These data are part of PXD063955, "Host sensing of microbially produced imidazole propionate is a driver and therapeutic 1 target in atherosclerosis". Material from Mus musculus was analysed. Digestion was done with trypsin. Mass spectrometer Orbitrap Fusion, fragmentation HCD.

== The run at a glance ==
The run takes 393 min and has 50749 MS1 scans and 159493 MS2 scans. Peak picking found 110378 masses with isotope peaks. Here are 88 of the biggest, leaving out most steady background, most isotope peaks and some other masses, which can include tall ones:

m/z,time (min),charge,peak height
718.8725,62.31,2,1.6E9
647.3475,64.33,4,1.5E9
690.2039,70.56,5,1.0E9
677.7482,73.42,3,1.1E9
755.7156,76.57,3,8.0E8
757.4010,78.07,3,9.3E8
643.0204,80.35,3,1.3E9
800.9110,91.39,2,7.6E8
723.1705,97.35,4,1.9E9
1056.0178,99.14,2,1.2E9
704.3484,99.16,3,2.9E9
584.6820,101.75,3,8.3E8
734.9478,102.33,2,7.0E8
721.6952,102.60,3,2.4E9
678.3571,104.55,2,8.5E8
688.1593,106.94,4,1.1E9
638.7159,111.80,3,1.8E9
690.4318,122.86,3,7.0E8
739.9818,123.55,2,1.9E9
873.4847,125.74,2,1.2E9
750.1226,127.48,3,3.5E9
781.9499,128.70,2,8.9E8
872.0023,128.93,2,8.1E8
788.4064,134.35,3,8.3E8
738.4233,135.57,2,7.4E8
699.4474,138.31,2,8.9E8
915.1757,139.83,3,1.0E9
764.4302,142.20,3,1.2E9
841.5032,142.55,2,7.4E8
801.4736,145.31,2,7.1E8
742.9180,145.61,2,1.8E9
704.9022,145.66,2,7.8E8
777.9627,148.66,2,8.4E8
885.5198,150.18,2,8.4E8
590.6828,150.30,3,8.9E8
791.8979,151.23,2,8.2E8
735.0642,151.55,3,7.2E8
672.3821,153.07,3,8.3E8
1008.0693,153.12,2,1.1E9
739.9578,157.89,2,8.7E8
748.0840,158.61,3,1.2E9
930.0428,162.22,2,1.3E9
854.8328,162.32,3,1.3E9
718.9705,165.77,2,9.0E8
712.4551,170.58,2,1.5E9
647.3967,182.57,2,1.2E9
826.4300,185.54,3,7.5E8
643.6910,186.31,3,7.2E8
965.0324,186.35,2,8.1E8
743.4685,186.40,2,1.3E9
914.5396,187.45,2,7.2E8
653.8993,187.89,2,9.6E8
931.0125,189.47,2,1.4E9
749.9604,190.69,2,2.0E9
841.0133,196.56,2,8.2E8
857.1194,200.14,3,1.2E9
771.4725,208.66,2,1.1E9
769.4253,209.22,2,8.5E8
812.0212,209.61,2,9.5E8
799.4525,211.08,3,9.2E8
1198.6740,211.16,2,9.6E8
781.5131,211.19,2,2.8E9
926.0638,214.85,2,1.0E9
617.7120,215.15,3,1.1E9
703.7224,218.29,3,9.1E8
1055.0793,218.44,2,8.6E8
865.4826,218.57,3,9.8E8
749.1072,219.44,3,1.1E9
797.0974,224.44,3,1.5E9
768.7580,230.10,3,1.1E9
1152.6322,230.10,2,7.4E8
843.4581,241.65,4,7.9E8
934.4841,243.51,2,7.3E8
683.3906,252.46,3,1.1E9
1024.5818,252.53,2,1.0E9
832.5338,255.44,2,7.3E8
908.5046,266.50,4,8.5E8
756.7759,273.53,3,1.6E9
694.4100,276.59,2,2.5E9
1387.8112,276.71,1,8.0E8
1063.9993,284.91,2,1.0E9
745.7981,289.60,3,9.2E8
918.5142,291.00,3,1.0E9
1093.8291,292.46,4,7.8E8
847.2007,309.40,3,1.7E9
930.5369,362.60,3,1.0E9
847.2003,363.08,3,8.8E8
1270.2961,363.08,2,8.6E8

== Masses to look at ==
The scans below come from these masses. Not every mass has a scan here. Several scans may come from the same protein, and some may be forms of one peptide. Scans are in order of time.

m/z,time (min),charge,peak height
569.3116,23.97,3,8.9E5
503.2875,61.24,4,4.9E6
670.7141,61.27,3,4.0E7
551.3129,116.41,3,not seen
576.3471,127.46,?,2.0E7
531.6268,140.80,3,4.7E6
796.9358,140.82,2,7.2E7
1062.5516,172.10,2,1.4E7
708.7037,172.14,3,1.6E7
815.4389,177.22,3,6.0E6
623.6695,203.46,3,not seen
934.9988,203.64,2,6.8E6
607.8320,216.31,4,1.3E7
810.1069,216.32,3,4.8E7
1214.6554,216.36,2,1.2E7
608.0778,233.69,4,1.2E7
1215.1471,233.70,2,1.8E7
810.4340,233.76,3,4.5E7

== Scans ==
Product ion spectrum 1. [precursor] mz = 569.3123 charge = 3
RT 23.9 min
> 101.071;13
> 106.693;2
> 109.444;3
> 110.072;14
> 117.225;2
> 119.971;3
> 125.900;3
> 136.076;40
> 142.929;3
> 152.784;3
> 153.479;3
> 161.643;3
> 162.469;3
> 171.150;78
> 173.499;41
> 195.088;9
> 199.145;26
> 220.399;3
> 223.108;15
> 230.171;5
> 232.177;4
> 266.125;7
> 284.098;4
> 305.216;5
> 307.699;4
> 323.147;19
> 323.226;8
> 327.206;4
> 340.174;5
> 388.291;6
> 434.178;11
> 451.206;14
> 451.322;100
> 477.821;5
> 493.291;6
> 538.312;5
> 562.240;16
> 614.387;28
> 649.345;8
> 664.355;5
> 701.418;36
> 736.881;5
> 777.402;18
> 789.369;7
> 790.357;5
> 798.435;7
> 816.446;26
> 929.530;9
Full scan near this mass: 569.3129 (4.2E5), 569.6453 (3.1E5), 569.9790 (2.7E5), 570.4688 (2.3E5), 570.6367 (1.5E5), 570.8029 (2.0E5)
Candidates, best first: {"VVQGHQQLDSYK[+304.2071]": "almost certain, 99%"}
Protein: Ubiquitin-like modifier-activating enzyme 1 (Uba1, Q02053)
Peak assignments:
imm Q: 101.071
imm H: 110.072
imm Y: 136.076
a2: 171.150
int. GH: 195.088
b2: 199.145
int. HQ: 266.125
tag ion: 305.216
y2^2+: 307.699
int. QGH: 323.147
b3: 327.206
int. QGHQ: 451.206
y1: 451.322
y2: 614.387
b6: 649.345
y3: 701.418
b7: 777.402
y4-H2O: 798.435
y4: 816.446
y5: 929.530

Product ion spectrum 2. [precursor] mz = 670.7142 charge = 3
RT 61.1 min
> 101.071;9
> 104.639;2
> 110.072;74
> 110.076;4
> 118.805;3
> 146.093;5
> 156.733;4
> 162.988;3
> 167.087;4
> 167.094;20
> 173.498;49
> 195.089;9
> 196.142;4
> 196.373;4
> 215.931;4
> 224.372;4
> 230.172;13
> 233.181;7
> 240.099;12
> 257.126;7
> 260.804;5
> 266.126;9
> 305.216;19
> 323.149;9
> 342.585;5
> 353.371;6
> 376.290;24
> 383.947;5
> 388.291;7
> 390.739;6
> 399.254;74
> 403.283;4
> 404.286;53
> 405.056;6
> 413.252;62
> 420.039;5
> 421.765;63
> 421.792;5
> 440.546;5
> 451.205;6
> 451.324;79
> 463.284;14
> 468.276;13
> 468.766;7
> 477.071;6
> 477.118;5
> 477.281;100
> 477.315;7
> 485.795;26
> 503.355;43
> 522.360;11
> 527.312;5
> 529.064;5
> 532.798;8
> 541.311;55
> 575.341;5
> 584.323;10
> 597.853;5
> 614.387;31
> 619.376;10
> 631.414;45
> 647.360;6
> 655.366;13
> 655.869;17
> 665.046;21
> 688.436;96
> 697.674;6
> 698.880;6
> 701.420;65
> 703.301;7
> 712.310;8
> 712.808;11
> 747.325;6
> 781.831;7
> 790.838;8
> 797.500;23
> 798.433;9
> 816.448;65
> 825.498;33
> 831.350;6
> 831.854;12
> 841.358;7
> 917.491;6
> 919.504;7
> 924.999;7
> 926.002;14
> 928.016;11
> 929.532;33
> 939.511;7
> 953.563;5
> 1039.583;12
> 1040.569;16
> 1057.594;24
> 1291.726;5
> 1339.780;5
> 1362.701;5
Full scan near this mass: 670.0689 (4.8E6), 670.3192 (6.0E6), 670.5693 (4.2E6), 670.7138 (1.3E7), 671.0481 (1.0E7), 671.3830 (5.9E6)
Relative to scan 1, the neutral mass is about 304.21 Da heavier. The peaks in common include that scan's y1, y2, y3, y4 and y5. Moved by the same mass: scan 1's b2 to 503.355, b3 to 631.414, b6 to 953.563.
Candidates, best first: {"[+304.2071]-VVQGHQQLDSYK[+304.2071]": "almost certain, 99%"}
Protein: Ubiquitin-like modifier-activating enzyme 1 (Uba1, Q02053)
Peak assignments:
imm Q: 101.071
imm H: 110.072
int. GH-CO: 167.094
int. GH: 195.089
int. QQ: 257.126
int. HQ: 266.126
tag ion: 305.216
int. QGH: 323.149
a1: 376.290
b1: 404.286
b5^2+: 413.252
int. QGHQ: 451.205
y1: 451.324
b6-H2O^2+: 468.276
b6-NH3^2+: 468.766
b6^2+: 477.281
b2: 503.355
b7-NH3^2+: 532.798
b7^2+: 541.311
y7-H2O^2+: 584.323
b8^2+: 597.853
y2: 614.387
b3: 631.414
b9^2+: 655.366
b9^2+ isotope: 655.869
precursor-NH3^3+: 665.046
b4: 688.436
b10^2+: 698.880
y3: 701.420
a5: 797.500
y4-H2O: 798.433
y4: 816.448
b5: 825.498
y5: 929.532
b6: 953.563
y6-H2O: 1039.583
y6-NH3: 1040.569
y6: 1057.594
b9-H2O: 1291.726
y9-NH3: 1362.701

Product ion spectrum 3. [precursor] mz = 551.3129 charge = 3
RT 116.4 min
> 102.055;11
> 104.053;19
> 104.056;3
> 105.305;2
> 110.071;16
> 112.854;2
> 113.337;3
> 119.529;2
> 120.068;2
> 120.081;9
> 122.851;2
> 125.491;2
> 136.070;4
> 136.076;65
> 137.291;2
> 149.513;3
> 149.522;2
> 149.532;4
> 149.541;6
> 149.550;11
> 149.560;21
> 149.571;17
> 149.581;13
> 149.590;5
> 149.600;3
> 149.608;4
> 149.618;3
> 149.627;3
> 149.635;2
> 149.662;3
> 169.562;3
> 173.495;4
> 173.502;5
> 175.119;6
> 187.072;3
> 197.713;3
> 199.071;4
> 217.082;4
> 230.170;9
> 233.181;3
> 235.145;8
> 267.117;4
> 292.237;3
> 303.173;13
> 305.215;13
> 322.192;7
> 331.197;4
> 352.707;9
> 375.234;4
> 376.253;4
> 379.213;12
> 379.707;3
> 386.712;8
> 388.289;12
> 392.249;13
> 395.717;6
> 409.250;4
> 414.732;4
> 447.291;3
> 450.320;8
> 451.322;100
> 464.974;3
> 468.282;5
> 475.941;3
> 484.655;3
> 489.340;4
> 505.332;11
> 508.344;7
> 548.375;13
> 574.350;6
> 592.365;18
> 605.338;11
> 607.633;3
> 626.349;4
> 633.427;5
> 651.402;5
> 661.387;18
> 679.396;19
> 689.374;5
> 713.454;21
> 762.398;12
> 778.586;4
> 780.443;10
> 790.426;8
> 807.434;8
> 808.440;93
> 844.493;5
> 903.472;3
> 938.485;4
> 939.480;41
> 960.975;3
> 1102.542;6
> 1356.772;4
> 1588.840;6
Candidates, best first: {"[+304.2071]-SLSSEMYVK[+304.2071]": "almost certain, 99%"}
Protein: Coagulation factor V (F5, O88783)
Peak assignments:
imm E: 102.055
imm M: 104.053
imm Y: 136.076
int. SE-H2O: 199.071
int. SE: 217.082
tag ion: 305.215
b1: 392.249
y1: 451.322
b2: 505.332
b3-H2O: 574.350
b3: 592.365
a4: 651.402
b4-H2O: 661.387
b4: 679.396
y3: 713.454
a5: 780.443
b5-H2O: 790.426
b5: 808.440
y4: 844.493
b6: 939.480
b7: 1102.542

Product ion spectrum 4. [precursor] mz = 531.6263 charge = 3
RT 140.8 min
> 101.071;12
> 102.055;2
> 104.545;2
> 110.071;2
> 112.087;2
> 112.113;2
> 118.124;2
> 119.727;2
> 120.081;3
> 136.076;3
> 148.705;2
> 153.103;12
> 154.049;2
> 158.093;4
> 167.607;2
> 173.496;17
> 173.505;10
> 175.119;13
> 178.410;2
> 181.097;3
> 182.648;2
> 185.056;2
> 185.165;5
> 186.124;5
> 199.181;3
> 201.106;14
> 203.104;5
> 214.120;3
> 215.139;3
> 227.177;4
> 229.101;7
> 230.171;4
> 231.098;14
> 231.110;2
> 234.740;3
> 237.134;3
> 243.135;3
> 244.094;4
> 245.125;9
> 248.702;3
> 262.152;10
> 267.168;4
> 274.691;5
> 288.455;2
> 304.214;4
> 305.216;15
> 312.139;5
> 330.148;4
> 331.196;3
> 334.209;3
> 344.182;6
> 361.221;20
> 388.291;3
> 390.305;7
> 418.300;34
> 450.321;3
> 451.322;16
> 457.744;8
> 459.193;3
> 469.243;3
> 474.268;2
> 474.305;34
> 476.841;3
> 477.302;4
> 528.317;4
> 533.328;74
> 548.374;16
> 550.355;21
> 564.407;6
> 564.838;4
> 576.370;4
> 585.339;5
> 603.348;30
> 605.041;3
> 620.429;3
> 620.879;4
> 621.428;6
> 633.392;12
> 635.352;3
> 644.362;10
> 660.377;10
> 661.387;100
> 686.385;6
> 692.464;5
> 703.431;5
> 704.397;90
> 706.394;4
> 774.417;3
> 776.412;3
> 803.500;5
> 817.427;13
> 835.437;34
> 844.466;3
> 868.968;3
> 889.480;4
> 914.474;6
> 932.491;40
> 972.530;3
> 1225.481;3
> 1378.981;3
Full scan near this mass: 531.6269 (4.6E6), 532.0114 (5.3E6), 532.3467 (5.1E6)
Candidates, best first: {"[+304.2071]-LDQPMTEIVSR": "almost certain, 99%"}
Protein: Ubiquitin-like modifier-activating enzyme 1 (Uba1, Q02053)
Peak assignments:
imm Q: 101.071
imm E: 102.055
imm R-NH3: 112.087
y1-NH3: 158.093
y1: 175.119
int. PM-CO: 201.106
int. TE-CO: 203.104
int. EI-CO: 215.139
int. PM: 229.101
int. TE: 231.098
int. EI: 243.135
int. DQ: 244.094
y2-NH3: 245.125
y2: 262.152
tag ion: 305.216
int. PMT-H2O: 312.139
int. PMT: 330.148
int. TEI: 344.182
y3: 361.221
a1: 390.305
b1: 418.300
y8-H2O^2+: 457.744
int. PMTE: 459.193
y4: 474.305
b2: 533.328
y5-H2O: 585.339
y5: 603.348
a3: 633.392
b3-NH3: 644.362
b3: 661.387
y6-H2O: 686.385
y6: 704.397
y7-H2O: 817.427
y7: 835.437
b5: 889.480
y8-H2O: 914.474
y8: 932.491

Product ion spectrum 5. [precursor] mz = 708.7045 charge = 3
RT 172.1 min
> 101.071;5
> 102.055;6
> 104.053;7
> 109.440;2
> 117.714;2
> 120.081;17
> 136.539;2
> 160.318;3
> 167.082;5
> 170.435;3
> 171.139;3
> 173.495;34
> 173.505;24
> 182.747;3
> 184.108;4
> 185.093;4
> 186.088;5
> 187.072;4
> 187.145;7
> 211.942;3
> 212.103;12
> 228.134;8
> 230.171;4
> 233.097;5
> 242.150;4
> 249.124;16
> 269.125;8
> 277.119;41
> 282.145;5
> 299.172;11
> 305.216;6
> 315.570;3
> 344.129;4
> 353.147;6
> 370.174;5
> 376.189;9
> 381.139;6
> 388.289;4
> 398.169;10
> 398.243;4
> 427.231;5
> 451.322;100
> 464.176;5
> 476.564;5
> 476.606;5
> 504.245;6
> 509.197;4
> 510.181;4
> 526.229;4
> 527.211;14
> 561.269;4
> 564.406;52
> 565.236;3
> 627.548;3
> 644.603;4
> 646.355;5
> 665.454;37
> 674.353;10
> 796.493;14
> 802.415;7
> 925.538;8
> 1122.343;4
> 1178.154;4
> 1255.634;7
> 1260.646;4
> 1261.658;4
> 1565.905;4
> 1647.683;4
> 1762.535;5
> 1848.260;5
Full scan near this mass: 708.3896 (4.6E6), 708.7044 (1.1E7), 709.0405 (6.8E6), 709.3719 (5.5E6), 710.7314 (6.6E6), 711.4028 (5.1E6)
Candidates, best first: {"FEVQGLQPNGEEMTLK[+304.2071]": "almost certain, 99%"}
Protein: Ubiquitin-like modifier-activating enzyme 1 (Uba1, Q02053)
Peak assignments:
imm Q: 101.071
imm E: 102.055
imm M: 104.053
imm F: 120.081
int. PN-CO: 184.108
int. QG: 186.088
int. GE: 187.072
int. PN: 212.103
int. VQ: 228.134
int. MT: 233.097
int. LQ: 242.150
a2: 249.124
int. PNG: 269.125
b2: 277.119
int. QGL: 299.172
tag ion: 305.216
b3: 376.189
int. PNGE: 398.169
int. VQGL: 398.243
int. QGLQ: 427.231
y1: 451.322
b4: 504.245
int. PNGEE: 527.211
b5: 561.269
y2: 564.406
a6: 646.355
y3: 665.454
b6: 674.353
y4: 796.493
b7: 802.415
y5: 925.538

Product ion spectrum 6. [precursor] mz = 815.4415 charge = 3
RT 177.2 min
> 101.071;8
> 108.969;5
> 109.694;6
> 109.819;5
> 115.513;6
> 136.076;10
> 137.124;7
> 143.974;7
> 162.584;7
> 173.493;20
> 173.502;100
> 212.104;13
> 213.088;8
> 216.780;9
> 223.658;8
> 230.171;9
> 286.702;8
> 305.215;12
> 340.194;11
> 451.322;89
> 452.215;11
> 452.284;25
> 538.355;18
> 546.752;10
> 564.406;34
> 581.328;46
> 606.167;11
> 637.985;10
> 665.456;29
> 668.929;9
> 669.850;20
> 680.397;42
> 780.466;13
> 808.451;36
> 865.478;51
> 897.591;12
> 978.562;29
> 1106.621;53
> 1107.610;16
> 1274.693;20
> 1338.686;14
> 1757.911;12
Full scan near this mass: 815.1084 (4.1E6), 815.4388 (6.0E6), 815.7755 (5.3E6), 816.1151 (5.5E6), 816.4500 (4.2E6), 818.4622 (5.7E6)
Compared with scan 5, this peptide measures about 320.21 Da heavier. Shared peaks include that scan's y1, y2 and y3.
Candidates, best first: {"[+304.2071]-FEVQGLQPNGEEM[+15.9949]TLK[+304.2071]": "almost certain, 99%"}
Protein: Ubiquitin-like modifier-activating enzyme 1 (Uba1, Q02053)
Peak assignments:
imm Q: 101.071
int. PN: 212.104
tag ion: 305.215
y1: 451.322
b1: 452.284
y2: 564.406
b2: 581.328
y3: 665.456
y9^2+: 669.850
b3: 680.397
a4: 780.466
b4: 808.451
b5: 865.478
b6: 978.562
b7: 1106.621
y9-CH4SO: 1274.693
y9: 1338.686

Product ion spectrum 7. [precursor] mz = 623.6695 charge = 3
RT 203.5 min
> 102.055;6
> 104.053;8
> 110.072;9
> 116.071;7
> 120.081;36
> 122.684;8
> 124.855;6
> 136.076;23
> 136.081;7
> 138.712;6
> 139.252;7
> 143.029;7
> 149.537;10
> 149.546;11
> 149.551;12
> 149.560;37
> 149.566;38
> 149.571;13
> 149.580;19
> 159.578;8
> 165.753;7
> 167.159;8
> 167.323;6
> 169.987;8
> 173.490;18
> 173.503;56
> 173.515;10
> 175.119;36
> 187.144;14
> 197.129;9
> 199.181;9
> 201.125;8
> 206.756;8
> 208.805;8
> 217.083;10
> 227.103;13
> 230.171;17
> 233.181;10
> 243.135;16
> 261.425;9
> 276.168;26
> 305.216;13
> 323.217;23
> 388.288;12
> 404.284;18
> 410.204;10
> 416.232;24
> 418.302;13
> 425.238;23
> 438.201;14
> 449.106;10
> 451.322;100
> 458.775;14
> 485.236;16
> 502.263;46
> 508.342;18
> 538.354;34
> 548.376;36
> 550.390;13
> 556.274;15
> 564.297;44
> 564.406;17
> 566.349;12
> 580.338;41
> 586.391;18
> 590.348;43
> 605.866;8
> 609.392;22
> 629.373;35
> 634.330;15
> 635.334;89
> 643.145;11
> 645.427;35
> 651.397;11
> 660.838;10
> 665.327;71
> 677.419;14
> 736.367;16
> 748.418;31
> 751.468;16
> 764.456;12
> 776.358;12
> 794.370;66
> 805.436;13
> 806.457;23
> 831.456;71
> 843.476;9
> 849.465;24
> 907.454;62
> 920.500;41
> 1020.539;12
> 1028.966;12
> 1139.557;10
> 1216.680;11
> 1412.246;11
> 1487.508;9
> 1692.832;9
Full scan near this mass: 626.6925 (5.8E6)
Candidates, best first: {"[+304.2071]-GSDALTLLEYPETR": "almost certain, 99%"}
Protein: CDK5 regulatory subunit-associated protein 3 (Cdk5rap3, Q99LM2)
Peak assignments:
imm E: 102.055
imm Y: 136.076
y1: 175.119
y2: 276.168
tag ion: 305.216
y4-NH3: 485.236
y4: 502.263
b3: 564.297
b4: 635.334
y5: 665.327
b5: 748.418
y6-H2O: 776.358
y6: 794.370
b6-H2O: 831.456
b6: 849.465
y7: 907.454
y8: 1020.539

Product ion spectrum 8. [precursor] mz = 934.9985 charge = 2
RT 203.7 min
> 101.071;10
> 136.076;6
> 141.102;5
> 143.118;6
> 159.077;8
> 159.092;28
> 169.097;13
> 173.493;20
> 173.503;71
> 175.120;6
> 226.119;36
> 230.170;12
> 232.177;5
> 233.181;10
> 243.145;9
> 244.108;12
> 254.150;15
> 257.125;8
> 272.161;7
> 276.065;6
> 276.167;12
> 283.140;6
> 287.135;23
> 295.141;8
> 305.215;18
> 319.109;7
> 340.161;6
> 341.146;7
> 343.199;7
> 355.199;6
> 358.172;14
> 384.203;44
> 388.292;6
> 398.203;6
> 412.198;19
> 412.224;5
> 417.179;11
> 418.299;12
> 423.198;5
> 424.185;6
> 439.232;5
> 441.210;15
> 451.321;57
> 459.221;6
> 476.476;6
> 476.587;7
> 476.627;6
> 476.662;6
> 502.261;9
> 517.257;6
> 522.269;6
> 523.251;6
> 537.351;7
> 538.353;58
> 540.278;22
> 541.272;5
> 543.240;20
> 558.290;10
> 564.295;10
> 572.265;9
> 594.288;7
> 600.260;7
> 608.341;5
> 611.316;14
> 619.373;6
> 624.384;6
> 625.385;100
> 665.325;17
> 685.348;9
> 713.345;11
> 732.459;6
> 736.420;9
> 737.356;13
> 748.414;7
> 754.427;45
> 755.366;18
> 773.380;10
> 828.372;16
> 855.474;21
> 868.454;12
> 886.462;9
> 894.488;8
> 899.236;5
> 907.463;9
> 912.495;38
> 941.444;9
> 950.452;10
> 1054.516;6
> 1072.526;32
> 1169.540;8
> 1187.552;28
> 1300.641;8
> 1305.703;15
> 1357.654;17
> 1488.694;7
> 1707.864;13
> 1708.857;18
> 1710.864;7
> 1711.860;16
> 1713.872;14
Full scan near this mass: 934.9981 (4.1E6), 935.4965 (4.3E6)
The same neutral mass as scan 7, in a different charge state and at about the same time. The peaks in common include that scan's b3, b5, y1, y2, y4, y5 and y7.
Candidates, best first: {"[+304.2071]-GSDALTLLEYPETR": "highly likely, 90%"}
Protein: CDK5 regulatory subunit-associated protein 3 (Cdk5rap3, Q99LM2)
Peak assignments:
imm Y: 136.076
y1: 175.120
y2: 276.167
tag ion: 305.215
y4: 502.261
b3: 564.295
y5: 665.325
b5: 748.414
y7: 907.463
y11: 1305.703

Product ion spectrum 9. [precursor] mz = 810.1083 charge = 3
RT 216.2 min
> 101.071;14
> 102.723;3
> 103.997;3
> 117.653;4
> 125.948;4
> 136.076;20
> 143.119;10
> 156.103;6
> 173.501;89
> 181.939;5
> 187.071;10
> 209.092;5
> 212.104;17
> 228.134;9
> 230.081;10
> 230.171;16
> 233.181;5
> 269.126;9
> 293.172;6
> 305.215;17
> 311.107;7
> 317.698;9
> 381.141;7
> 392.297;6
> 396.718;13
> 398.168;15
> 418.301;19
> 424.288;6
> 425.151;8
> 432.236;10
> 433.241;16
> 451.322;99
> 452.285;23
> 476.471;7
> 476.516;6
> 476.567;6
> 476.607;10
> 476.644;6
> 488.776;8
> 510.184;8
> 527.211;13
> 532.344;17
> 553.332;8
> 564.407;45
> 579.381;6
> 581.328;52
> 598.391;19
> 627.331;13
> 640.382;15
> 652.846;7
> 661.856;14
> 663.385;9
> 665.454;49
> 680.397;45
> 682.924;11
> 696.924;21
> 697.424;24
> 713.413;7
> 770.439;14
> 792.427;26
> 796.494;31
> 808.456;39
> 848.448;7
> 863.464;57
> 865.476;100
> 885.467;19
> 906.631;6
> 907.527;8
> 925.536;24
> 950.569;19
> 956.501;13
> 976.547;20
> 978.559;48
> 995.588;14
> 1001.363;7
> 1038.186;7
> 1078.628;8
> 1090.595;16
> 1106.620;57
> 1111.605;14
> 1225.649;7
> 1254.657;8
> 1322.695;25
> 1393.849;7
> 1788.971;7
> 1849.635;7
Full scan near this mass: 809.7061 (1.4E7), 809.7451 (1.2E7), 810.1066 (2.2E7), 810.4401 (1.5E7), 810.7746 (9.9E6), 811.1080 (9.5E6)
Relative to scan 5, the neutral mass is about 304.21 Da heavier. Shared peaks include that scan's y1, y2, y3, y4 and y5. Shifted by that mass: that scan's b2 to 581.328, b3 to 680.397, b4 to 808.456, b5 to 865.476, b6 to 978.559.
Candidates, best first: {"[+304.2071]-FEVQGLQPNGEEMTLK[+304.2071]": "almost certain, 99%"}
Protein: Ubiquitin-like modifier-activating enzyme 1 (Uba1, Q02053)
Peak assignments:
imm Q: 101.071
int. GE: 187.071
int. PN: 212.104
int. VQ: 228.134
int. PNG: 269.126
tag ion: 305.215
int. PNGE: 398.168
a1: 424.288
y1: 451.322
b1: 452.285
int. PNGEE: 527.211
a2: 553.332
y2: 564.407
b2: 581.328
y9-H2O^2+: 652.846
y9^2+: 661.856
y3: 665.454
b3: 680.397
y4: 796.494
b4: 808.456
b5-NH3: 848.448
b5: 865.476
y5-H2O: 907.527
y5: 925.536
a6: 950.569
b6: 978.559
a7: 1078.628
b7: 1106.620
y7: 1111.605
y8: 1225.649
y9: 1322.695
Looks chimeric with: [+304.2071]-LNMEAINYM[+15.9949]AADGDFK[+304.2071], 3+, precursor 809.74. Ions: b2 532.344, y2 598.391, b3 663.385, y3 713.413, y4 770.439, b4 792.427, b5 863.464, y5 885.467, y6 956.501, b6 976.547, b7 1090.595

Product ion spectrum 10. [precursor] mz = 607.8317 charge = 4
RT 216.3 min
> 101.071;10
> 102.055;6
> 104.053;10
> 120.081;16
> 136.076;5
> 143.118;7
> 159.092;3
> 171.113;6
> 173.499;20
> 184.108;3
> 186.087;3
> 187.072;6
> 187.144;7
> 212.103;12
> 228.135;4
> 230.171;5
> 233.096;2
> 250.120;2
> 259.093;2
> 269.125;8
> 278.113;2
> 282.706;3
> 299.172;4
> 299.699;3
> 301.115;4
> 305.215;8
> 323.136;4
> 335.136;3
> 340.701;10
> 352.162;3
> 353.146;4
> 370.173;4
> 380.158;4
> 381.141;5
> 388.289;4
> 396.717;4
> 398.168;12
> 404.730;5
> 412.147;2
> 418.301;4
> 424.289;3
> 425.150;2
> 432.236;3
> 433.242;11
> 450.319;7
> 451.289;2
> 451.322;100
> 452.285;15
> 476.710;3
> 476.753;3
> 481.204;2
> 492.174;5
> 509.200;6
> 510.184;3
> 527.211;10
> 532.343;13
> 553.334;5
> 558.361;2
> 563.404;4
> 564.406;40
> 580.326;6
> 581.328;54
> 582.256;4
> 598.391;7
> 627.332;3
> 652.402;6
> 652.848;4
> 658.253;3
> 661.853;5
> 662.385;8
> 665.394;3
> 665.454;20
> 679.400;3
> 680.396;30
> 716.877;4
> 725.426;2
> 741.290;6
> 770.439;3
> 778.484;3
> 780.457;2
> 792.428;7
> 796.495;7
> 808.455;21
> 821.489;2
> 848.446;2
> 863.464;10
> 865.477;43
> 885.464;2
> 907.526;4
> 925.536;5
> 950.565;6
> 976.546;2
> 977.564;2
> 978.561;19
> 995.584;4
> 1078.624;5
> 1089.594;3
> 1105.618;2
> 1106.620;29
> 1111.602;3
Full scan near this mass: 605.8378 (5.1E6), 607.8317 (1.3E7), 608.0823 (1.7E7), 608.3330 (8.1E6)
Same neutral mass as scan 9, in a different charge state and at about the same time. The peaks in common include scan 9's b7, y1, y2, y3, y4, y5, y7 and y9^2+.
Candidates, best first: {"[+304.2071]-FEVQGLQPNGEEMTLK[+304.2071]": "almost certain, 99%"}
Protein: Ubiquitin-like modifier-activating enzyme 1 (Uba1, Q02053)
Peak assignments:
imm Q: 101.071
imm E: 102.055
imm M: 104.053
imm F: 120.081
int. GL-CO: 143.118
int. GL: 171.113
int. PN-CO: 184.108
int. QG: 186.087
int. GE: 187.072
int. PN: 212.103
int. VQ: 228.135
int. MT: 233.096
int. EE: 259.093
int. PNG: 269.125
y2^2+: 282.706
int. QGL: 299.172
int. NGE: 301.115
tag ion: 305.215
int. PNGE: 398.168
a1: 424.289
y1: 451.322
b1: 452.285
int. PNGEE: 527.211
a2: 553.334
y2: 564.406
b2: 581.328
a3: 652.402
y9-H2O^2+: 652.848
int. PNGEEM: 658.253
y9^2+: 661.853
b3-H2O: 662.385
y3: 665.454
b3: 680.396
y10-H2O^2+: 716.877
y4-H2O: 778.484
a4: 780.457
y4: 796.495
b4: 808.455
b5-NH3: 848.446
b5: 865.477
y5-H2O: 907.526
y5: 925.536
a6: 950.565
b6: 978.561
a7: 1078.624
b7-NH3: 1089.594
b7: 1106.620
y7: 1111.602

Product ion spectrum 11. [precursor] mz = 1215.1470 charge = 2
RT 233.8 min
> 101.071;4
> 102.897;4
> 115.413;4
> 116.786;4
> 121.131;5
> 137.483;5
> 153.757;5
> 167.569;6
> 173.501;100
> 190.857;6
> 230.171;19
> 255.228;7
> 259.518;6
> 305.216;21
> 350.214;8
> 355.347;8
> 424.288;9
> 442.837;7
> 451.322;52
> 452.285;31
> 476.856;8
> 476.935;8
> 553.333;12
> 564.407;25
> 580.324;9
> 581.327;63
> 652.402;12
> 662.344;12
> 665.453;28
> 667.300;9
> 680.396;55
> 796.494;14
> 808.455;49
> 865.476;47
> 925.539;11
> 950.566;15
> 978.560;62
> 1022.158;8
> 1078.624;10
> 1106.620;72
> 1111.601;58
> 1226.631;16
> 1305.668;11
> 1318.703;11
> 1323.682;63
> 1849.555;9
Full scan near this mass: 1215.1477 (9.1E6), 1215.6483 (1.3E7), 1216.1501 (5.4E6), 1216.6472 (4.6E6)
Relative to scan 9, the neutral mass is about 0.98 Da heavier. The peaks in common include that scan's b6, b7, y1, y2, y3, y4, y5 and y7. Shifted by that mass, divided by the ion's charge: scan 9's y8 to 1226.631, y9 to 1323.682, y9^2+ to 662.344.
Candidates, best first: {"[+304.2071]-FEVQGLQPN[+0.9840]GEEMTLK[+304.2071]": "almost certain, 99%"}
Protein: Ubiquitin-like modifier-activating enzyme 1 (Uba1, Q02053)
Peak assignments:
imm Q: 101.071
tag ion: 305.216
a1: 424.288
y1: 451.322
b1: 452.285
a2: 553.333
y2: 564.407
b2: 581.327
a3: 652.402
y9^2+: 662.344
y3: 665.453
b3: 680.396
y4: 796.494
b4: 808.455
b5: 865.476
y5: 925.539
a6: 950.566
b6: 978.560
a7: 1078.624
b7: 1106.620
y7: 1111.601
y8: 1226.631
y9-H2O: 1305.668
b9: 1318.703
y9: 1323.682

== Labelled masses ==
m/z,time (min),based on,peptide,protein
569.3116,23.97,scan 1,VVQGHQQLDSYK[+304.2071],Uba1
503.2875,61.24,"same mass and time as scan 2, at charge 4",[+304.2071]-VVQGHQQLDSYK[+304.2071],Uba1
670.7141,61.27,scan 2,[+304.2071]-VVQGHQQLDSYK[+304.2071],Uba1
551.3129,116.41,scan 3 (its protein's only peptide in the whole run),[+304.2071]-SLSSEMYVK[+304.2071],F5 (rests on one peptide)
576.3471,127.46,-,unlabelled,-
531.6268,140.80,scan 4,[+304.2071]-LDQPMTEIVSR,Uba1
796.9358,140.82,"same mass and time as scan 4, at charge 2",[+304.2071]-LDQPMTEIVSR,Uba1
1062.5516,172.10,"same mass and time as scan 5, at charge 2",FEVQGLQPNGEEMTLK[+304.2071],Uba1
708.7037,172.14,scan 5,FEVQGLQPNGEEMTLK[+304.2071],Uba1
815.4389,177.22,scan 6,[+304.2071]-FEVQGLQPNGEEM[+15.9949]TLK[+304.2071],Uba1
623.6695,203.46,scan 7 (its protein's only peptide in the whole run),[+304.2071]-GSDALTLLEYPETR,Cdk5rap3 (rests on one peptide)
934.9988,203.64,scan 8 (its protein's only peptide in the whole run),[+304.2071]-GSDALTLLEYPETR,Cdk5rap3 (rests on one peptide)
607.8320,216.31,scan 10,[+304.2071]-FEVQGLQPNGEEMTLK[+304.2071],Uba1
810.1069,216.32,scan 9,[+304.2071]-FEVQGLQPNGEEMTLK[+304.2071],Uba1
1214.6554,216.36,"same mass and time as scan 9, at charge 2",[+304.2071]-FEVQGLQPNGEEMTLK[+304.2071],Uba1
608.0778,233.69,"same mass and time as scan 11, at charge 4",[+304.2071]-FEVQGLQPN[+0.9840]GEEMTLK[+304.2071],Uba1
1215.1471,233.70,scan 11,[+304.2071]-FEVQGLQPN[+0.9840]GEEMTLK[+304.2071],Uba1
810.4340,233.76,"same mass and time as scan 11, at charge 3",[+304.2071]-FEVQGLQPN[+0.9840]GEEMTLK[+304.2071],Uba1

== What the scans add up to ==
- Scans 1, 2, 4, 5, 6, 9, 10 and 11: 3 peptides of Ubiquitin-like modifier-activating enzyme 1 (Uba1, Q02053). These scans cover residues 912-923, 958-973 and 1011-1021 of its 1058 residues.